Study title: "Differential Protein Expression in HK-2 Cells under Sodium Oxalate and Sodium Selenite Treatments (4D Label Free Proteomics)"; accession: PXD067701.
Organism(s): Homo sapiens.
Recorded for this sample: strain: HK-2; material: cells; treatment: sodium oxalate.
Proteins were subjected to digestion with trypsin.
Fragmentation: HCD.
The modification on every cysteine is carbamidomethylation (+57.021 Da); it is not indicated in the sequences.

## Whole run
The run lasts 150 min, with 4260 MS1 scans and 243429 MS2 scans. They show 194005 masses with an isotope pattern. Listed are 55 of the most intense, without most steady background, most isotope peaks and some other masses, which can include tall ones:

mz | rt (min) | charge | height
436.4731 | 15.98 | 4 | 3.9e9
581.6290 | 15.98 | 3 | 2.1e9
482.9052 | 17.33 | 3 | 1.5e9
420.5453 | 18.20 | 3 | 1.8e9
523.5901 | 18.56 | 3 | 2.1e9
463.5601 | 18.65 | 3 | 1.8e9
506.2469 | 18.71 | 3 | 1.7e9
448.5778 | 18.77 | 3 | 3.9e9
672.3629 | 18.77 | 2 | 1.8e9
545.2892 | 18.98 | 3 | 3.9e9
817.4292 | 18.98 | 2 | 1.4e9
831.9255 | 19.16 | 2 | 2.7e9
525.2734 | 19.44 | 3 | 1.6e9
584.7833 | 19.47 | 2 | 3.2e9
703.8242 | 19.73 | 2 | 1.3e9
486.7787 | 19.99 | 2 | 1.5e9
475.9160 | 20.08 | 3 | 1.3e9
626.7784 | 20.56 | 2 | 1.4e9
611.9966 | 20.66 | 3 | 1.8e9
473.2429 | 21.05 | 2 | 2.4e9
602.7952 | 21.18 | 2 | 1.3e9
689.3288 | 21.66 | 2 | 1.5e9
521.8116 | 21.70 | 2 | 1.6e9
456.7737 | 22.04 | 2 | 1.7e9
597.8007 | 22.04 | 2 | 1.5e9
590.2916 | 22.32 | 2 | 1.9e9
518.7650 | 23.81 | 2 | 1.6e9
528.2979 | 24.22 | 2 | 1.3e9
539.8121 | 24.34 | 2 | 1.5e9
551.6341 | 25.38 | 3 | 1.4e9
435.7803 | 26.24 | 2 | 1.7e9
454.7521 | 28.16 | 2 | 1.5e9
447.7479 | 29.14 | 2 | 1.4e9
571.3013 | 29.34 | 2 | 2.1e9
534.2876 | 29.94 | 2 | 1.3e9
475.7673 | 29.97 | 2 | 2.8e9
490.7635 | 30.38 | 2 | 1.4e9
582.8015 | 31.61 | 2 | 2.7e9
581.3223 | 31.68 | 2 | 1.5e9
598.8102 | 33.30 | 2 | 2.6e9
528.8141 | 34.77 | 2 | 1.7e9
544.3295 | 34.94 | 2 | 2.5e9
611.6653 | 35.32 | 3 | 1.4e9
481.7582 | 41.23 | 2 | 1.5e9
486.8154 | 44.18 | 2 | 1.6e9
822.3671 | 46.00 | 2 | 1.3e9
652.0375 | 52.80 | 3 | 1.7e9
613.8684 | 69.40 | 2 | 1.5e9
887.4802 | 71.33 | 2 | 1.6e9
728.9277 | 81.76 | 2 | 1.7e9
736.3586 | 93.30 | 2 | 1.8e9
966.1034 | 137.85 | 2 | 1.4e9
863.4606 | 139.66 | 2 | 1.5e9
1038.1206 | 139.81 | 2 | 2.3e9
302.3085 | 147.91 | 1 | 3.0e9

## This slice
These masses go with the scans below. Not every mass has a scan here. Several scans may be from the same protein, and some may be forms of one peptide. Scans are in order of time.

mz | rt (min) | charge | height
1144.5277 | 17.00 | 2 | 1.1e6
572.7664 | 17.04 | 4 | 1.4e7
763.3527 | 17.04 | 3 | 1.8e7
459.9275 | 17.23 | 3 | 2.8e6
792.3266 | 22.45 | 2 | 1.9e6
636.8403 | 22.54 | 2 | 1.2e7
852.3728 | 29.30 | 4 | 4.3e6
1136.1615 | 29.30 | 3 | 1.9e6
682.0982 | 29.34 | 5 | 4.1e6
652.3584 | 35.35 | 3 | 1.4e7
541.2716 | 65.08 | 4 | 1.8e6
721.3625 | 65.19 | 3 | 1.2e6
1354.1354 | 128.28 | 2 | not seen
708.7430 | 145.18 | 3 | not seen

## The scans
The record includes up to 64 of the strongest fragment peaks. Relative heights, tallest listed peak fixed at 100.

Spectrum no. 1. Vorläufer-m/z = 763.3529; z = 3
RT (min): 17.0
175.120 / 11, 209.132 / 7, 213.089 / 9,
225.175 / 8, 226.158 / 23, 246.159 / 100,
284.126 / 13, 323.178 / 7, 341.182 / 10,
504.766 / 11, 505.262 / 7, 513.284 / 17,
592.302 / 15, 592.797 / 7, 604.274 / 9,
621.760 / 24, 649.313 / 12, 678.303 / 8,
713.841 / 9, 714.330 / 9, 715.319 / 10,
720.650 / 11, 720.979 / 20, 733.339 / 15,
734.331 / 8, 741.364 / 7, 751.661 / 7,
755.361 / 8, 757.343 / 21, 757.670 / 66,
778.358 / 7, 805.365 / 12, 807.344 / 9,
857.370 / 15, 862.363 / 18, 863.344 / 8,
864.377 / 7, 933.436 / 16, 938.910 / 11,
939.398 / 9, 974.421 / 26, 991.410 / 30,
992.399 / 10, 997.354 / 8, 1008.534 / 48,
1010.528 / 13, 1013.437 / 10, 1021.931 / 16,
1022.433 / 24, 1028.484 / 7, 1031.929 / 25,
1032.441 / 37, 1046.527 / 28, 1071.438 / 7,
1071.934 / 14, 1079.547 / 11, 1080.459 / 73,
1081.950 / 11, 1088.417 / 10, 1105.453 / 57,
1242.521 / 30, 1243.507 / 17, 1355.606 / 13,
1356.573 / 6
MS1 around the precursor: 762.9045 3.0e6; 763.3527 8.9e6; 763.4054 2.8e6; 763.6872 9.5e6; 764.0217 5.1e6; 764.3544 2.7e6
Fragment matches: y1 = 175.120, y2 = 246.159, y5 = 604.274, y7 = 862.363, y8 = 991.410, y9 = 1105.453, y10 = 1242.521, y10++ = 621.760, y11 = 1355.606, y11++ = 678.303, y14++ = 857.370, y15++ = 938.910, y16++ = 974.421, y17++ = 1031.929, y18++ = 1080.459, y18+++ = 720.650, b2 = 226.158, b3 = 341.182, b7 = 805.365, b8 = 933.436, b9 = 1046.527, b10++ = 592.302, b11++ = 649.313, b12++ = 713.841, b13++ = 778.358, b17++ = 1021.931, y6-H2O = 715.319, y9-NH3 = 1088.417, y12-H2O++ = 733.339, y18-H2O++ = 1071.438, y18-NH3++ = 1071.934, b2-NH3 = 209.132, b3-H2O = 323.178, b17-NH3++ = 1013.437, parent-H2O+++ = 757.343, parent-NH3+++ = 757.670, int PD = 213.089, int PDA = 284.126, y18+++ isotope = 720.979, b17++ isotope = 1022.433
Proposed sequence: KPDAYTEQLHNEEENEDAR
Chance of being right: 99%

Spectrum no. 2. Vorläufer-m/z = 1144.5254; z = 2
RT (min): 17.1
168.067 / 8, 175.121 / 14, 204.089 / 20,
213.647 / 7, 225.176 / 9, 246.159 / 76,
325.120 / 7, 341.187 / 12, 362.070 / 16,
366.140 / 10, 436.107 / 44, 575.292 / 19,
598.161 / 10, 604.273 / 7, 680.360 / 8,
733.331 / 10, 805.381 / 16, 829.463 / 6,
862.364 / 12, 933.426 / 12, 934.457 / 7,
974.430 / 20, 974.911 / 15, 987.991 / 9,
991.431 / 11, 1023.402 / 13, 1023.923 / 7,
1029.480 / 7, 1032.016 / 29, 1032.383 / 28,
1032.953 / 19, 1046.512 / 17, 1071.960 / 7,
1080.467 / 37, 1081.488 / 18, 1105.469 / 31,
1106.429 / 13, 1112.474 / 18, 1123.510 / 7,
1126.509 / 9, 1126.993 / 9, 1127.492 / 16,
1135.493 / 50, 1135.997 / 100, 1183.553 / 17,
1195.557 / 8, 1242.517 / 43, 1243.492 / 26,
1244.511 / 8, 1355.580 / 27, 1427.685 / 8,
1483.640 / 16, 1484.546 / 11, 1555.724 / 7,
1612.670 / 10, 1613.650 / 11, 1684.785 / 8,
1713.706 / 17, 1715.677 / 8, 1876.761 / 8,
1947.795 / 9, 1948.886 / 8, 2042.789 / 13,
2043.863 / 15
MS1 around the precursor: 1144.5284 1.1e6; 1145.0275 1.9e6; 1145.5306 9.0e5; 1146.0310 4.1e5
Same neutral mass as scan 1, at another charge and at about the same time. Recurring here: scan 1's y2, y5, y7, y9, y10, y11, y16++ and y18++.
Fragment matches: y1 = 175.121, y2 = 246.159, y5 = 604.273, y7 = 862.364, y9 = 1105.469, y10 = 1242.517, y11 = 1355.580, y12 = 1483.640, y13 = 1612.670, y14 = 1713.706, y15 = 1876.761, y16 = 1947.795, y16++ = 974.430, y18++ = 1080.467, b3 = 341.187, b5 = 575.292, b7 = 805.381, b8 = 933.426, b9 = 1046.512, b10 = 1183.553, b13 = 1555.724, b14 = 1684.785, y12-H2O++ = 733.331, y17-NH3++ = 1023.402, y18-NH3++ = 1071.960, b9-NH3 = 1029.480, parent-H2O++ = 1135.493, parent-NH3++ = 1135.997
Proposed sequence: KPDAYTEQLHNEEENEDAR
Chance of being right: 99%

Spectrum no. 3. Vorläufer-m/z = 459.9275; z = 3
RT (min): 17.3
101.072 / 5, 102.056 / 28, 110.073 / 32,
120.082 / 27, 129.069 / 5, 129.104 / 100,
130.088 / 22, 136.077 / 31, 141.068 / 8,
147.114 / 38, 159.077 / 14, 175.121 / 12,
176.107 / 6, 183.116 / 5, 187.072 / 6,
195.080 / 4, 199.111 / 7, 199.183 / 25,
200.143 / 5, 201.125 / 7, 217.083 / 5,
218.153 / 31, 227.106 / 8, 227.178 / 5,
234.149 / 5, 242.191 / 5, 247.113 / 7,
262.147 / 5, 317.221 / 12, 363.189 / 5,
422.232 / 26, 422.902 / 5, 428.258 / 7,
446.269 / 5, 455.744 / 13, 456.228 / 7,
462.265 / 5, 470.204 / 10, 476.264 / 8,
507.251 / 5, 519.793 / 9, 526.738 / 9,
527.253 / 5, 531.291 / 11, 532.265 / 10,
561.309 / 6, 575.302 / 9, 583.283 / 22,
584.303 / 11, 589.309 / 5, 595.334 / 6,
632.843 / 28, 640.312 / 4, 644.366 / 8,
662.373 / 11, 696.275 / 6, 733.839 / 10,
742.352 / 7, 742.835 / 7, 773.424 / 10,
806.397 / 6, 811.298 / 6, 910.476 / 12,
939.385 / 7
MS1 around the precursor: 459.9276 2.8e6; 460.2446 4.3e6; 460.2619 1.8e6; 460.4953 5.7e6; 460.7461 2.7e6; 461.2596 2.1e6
Fragment matches: y1 = 175.121, y4 = 531.291, y5 = 644.366, y6 = 773.424, y7 = 910.476, y7++ = 455.744, y8++ = 519.793, y9++ = 584.303, y10++ = 632.843, y10+++ = 422.232, y9-H2O++ = 575.302, imm(E) = 102.056, imm(H) = 110.073
Proposed sequence: LPEKHEIENLR
Chance of being right: 99%

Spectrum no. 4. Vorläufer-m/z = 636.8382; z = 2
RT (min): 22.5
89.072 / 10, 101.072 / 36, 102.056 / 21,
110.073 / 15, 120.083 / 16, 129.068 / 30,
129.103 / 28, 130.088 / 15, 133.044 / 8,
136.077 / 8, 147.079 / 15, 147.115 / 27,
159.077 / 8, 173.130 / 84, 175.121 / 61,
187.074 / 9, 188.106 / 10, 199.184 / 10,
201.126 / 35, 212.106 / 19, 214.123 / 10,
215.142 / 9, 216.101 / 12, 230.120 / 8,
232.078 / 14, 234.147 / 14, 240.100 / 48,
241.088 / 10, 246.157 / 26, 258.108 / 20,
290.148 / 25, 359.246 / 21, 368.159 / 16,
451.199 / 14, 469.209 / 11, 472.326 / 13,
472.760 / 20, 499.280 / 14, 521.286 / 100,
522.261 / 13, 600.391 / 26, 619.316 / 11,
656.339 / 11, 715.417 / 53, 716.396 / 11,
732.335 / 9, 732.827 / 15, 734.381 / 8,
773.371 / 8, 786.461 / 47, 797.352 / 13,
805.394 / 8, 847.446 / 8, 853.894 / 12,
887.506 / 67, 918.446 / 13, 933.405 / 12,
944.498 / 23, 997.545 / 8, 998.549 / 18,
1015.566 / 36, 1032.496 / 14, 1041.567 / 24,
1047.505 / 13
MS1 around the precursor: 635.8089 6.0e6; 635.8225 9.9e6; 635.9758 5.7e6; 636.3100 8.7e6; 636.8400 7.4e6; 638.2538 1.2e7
Fragment matches: y1 = 175.121, y2 = 246.157, y3 = 359.246, y4 = 472.326, y5 = 600.391, y6 = 715.417, y7 = 786.461, y8 = 887.506, y9 = 1015.566, b2 = 258.108, y9-H2O = 997.545, y9-NH3 = 998.549, y9-H2O++ = 499.280, b2-H2O = 240.100, b2-NH3 = 241.088, b3-H2O = 368.159, b4-H2O = 469.209, a1 = 102.056, a2 = 230.120, imm(Q) = 101.072
Proposed sequence: EQQTADQLLAR
Chance of being right: 99%

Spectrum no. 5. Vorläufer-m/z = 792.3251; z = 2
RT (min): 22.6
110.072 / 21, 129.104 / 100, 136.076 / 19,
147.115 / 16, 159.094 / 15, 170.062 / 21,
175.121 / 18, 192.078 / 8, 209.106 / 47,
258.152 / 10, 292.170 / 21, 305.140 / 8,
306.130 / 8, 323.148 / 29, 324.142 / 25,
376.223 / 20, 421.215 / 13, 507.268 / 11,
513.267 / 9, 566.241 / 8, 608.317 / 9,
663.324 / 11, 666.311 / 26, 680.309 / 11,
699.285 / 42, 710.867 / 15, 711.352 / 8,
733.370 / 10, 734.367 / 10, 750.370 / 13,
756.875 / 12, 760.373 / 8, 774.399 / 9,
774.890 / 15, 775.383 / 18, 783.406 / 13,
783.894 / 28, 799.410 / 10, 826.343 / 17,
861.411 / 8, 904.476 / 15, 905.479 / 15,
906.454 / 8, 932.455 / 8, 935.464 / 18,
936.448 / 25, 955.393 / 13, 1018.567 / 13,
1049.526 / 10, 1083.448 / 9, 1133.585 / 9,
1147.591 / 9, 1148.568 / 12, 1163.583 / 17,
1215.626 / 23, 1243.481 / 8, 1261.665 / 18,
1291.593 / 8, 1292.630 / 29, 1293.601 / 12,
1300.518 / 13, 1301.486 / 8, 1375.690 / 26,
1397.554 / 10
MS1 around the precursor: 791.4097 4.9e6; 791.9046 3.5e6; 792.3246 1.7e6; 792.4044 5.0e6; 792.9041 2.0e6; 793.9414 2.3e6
Fragment matches: y1 = 175.121, y5 = 666.311, y6 = 826.343, y7 = 955.393, y8 = 1083.448, y9 = 1243.481, y11 = 1397.554, y11++ = 699.285, imm(Y) = 136.076, imm(W) = 159.094
Proposed sequence: WPGCQECPACYR
Chance of being right: 99%

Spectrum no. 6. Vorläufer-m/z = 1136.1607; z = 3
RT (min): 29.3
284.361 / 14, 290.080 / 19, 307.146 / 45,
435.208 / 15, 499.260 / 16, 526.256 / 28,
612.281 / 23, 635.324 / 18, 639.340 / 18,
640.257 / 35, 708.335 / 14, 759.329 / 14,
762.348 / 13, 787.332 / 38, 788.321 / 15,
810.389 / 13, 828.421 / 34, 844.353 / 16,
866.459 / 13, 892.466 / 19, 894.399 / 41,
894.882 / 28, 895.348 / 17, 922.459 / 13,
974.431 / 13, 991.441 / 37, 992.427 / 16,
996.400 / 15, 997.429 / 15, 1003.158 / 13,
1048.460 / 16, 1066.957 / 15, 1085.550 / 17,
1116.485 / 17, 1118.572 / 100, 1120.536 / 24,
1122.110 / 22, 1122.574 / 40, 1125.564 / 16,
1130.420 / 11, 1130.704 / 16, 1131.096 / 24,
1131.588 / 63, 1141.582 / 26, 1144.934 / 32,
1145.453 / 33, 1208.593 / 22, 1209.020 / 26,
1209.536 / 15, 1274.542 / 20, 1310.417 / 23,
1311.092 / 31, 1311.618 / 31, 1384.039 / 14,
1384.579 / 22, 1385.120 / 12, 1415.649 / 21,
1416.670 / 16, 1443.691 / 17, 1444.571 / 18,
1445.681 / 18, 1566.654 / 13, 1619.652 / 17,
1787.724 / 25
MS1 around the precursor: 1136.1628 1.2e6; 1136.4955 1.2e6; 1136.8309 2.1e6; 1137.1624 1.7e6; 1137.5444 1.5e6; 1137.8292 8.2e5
Fragment matches: y2 = 307.146, y3 = 435.208, y5 = 635.324, y8 = 892.466, y10 = 1118.572, y12 = 1415.649, y12++ = 708.335, y15 = 1787.724, y15++ = 894.399, y18++ = 1066.957, b2 = 290.080, b5 = 640.257, b6 = 787.332, b7 = 844.353, b9 = 1048.460, b11 = 1274.542, b14 = 1619.652, b17++ = 996.400, b19++ = 1144.934, a6 = 759.329
Proposed sequence: CEVNHFGFGPEGCKPCDCHPEGSLSLQCK
Chance of being right: 90%

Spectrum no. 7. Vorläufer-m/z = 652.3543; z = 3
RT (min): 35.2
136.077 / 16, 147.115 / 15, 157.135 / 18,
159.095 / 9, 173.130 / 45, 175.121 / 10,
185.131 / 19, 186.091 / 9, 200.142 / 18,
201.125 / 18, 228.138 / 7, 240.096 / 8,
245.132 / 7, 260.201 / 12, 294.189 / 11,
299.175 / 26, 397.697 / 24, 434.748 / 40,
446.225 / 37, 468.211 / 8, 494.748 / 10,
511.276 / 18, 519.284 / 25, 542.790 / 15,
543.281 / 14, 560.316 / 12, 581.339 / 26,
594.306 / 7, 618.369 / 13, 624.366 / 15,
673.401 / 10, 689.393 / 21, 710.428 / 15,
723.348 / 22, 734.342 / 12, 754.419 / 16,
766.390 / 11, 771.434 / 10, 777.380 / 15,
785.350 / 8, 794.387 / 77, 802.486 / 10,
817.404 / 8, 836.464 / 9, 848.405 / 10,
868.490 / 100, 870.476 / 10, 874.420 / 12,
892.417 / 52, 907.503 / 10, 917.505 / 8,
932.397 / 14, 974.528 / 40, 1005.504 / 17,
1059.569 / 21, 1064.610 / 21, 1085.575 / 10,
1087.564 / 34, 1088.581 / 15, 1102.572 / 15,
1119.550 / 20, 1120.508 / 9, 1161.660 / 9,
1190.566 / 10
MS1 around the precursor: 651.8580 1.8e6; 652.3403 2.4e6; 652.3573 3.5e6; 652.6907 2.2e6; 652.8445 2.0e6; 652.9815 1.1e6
Fragment matches: y1 = 175.121, y4 = 511.276, y5 = 624.366, y6 = 771.434, y7 = 868.490, y7++ = 434.748, y9 = 1064.610, y10 = 1161.660, y10++ = 581.339, b5 = 594.306, b6 = 723.348, b7 = 794.387, b7++ = 397.697, b8++ = 446.225, b9++ = 494.748, b10 = 1087.564, b8-NH3 = 874.420, a7 = 766.390, a10 = 1059.569
Proposed sequence: RPPENEAPPVPFLHAQR
Chance of being right: 99%
Likely also present: LANIDEEMLQK/2 at m/z 652.34, with y1 = 147.115, b2 = 185.131, b3 = 299.175, y7 = 892.417, y8 = 1005.504, y9 = 1119.550

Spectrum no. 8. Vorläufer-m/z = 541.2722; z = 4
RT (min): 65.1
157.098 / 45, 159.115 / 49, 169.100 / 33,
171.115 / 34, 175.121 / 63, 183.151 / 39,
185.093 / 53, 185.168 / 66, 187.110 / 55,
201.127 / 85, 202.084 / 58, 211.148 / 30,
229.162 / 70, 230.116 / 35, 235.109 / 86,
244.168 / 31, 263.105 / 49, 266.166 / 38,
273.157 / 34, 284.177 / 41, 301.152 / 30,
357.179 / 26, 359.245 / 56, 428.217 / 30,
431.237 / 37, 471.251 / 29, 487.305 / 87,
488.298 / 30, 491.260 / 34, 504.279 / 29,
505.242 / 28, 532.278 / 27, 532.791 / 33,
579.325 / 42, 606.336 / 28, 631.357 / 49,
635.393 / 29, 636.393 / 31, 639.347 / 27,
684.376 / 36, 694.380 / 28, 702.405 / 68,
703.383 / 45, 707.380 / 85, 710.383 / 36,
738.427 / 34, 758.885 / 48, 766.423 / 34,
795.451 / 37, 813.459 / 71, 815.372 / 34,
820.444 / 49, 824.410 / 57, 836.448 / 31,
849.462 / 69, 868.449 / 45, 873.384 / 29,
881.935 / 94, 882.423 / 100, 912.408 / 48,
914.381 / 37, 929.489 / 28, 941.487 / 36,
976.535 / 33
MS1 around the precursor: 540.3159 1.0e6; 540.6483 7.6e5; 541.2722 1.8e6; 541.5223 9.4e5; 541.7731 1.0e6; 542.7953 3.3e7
Fragment matches: y2 = 284.177, y3 = 431.237, y5 = 631.357, y6 = 702.405, y7 = 849.462, y13++ = 758.885, y14++ = 824.410, y15++ = 881.935, b2 = 187.110, b4 = 301.152, y6-H2O = 684.376, y15-NH3++ = 873.384, b2-H2O = 169.100, a2 = 159.115, a4 = 273.157, int SGG = 202.084, int QEV = 357.179
Proposed sequence: VSGGVDMSSHQEVFASLFHK
Chance of being right: 90%

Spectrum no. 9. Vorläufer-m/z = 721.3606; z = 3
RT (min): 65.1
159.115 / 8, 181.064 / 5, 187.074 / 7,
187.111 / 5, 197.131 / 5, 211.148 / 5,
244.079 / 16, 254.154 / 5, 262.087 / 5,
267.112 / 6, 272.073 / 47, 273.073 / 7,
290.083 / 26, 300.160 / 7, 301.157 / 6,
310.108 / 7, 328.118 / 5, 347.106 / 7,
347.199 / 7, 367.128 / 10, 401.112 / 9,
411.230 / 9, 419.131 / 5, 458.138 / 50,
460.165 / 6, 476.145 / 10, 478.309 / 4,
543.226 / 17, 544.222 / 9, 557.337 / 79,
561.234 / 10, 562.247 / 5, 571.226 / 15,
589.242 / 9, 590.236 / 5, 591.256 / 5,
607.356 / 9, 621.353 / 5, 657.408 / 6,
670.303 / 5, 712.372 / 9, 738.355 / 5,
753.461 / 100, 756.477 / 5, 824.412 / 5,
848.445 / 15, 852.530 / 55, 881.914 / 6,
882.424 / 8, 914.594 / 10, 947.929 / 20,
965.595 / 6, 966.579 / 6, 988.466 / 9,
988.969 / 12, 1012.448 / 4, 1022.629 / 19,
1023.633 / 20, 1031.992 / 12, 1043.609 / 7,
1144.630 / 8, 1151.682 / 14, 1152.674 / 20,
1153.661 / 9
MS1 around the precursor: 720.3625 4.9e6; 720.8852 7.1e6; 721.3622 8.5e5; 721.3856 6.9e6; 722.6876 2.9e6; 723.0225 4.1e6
Same neutral mass as scan 8, in a different charge state and at about the same time. Recurring here: scan 8's b2, b4 and y14++.
Fragment matches: y14++ = 824.412, y15++ = 881.914, y18++ = 988.466, y19++ = 1031.992, b2 = 187.111, b4 = 301.157, a2 = 159.115, y18++ isotope = 988.969
Proposed sequence: VSGGVDMSSHQEVFASLFHK
Chance of being right: 90%
Likely also present: ECEGIVPVPLAEK/2 at m/z 720.88, with b2 = 290.083, b4 = 476.145, y5 = 557.337, y7 = 753.461, y8 = 852.530, y10 = 1022.629, y11 = 1151.682

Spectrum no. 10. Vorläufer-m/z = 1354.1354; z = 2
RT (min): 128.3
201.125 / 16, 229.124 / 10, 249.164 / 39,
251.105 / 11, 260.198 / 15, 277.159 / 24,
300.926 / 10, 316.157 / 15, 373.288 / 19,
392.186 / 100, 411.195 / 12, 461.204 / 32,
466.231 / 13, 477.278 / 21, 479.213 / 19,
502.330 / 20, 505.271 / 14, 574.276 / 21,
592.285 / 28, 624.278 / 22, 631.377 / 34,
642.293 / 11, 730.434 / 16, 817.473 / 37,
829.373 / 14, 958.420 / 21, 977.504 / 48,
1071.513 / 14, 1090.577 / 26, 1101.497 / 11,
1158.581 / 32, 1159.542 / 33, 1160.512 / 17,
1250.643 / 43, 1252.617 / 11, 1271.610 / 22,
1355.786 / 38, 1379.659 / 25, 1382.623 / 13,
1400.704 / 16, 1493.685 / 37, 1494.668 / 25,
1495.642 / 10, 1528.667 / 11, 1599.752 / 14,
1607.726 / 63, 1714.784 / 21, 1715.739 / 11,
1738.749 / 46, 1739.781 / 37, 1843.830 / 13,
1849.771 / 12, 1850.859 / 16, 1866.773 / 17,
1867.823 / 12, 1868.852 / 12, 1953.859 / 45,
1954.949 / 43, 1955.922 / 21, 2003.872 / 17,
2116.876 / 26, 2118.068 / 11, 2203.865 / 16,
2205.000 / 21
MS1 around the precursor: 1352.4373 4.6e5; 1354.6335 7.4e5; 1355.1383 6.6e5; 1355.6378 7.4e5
Fragment matches: y4 = 466.231, y7 = 829.373, y8 = 958.420, y9 = 1071.513, y11 = 1271.610
Proposed sequence: ELADYLCEDAQQLSLEDTFSTMK
Chance of being right: 60%

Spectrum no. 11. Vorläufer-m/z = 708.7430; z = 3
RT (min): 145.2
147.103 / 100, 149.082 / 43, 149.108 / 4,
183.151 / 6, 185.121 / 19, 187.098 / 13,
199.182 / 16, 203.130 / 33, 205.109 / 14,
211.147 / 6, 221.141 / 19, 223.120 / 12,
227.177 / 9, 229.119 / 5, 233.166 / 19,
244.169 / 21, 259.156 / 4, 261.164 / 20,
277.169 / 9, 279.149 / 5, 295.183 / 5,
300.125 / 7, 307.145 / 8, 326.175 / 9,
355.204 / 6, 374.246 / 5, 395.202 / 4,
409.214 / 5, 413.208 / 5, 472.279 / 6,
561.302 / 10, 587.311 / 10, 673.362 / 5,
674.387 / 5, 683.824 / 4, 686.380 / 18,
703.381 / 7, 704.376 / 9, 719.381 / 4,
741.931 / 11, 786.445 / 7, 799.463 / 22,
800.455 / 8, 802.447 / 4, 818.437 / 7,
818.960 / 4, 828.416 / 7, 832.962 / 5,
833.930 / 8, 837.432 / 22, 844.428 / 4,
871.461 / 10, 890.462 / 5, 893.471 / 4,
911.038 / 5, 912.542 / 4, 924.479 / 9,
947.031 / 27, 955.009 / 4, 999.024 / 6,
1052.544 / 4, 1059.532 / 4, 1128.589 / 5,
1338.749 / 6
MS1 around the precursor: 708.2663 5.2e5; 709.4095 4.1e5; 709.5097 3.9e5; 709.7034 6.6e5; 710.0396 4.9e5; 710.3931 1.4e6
Fragment matches: y2 = 244.169, y4 = 472.279, y5 = 587.311, y6 = 686.380, y7 = 799.463, y8 = 912.542, y12 = 1338.749, b2 = 261.164, b3 = 374.246, b6 = 673.362, b7 = 786.445, y3-H2O = 355.204, y15-H2O++ = 818.437, y15-NH3++ = 818.960, a2 = 233.166, int LPD = 326.175, int LPDS = 413.208
Proposed sequence: FILPDSLPLDTLLVDVEPK
Chance of being right: 99%

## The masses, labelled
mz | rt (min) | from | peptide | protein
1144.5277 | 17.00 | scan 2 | KPDAYTEQLHNEEENEDAR | TMEM9
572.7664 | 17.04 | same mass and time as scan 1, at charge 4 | KPDAYTEQLHNEEENEDAR | TMEM9
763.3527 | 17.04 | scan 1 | KPDAYTEQLHNEEENEDAR | TMEM9
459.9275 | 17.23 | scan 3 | LPEKHEIENLR | INF2
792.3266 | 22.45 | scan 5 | WPGCQECPACYR | LAMC1
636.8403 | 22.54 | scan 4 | EQQTADQLLAR | LAMC1
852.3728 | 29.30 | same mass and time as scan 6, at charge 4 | CEVNHFGFGPEGCKPCDCHPEGSLSLQCK | LAMC1
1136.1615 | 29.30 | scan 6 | CEVNHFGFGPEGCKPCDCHPEGSLSLQCK | LAMC1
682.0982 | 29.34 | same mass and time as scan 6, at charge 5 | CEVNHFGFGPEGCKPCDCHPEGSLSLQCK | LAMC1
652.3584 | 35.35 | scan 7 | RPPENEAPPVPFLHAQR | PIGT
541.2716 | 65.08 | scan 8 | VSGGVDMSSHQEVFASLFHK | INF2
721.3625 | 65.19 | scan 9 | VSGGVDMSSHQEVFASLFHK | INF2
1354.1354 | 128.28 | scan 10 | ELADYLCEDAQQLSLEDTFSTMK (uncertain) | INF2, if the peptide is right
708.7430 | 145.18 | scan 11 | FILPDSLPLDTLLVDVEPK | SNRPD1

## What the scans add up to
- Scans 3, 8 and 9: 2 peptides of Inverted formin-2 (INF2, Q27J81). These scans cover residues 262-281 and 679-689 of its 1249 residues. Scan 10 may belong here too.
- Scans 4, 5 and 6: 3 peptides of Laminin subunit gamma-1 (LAMC1, P11047). These scans cover residues 968-996, 1025-1036 and 1331-1341 of its 1609 residues.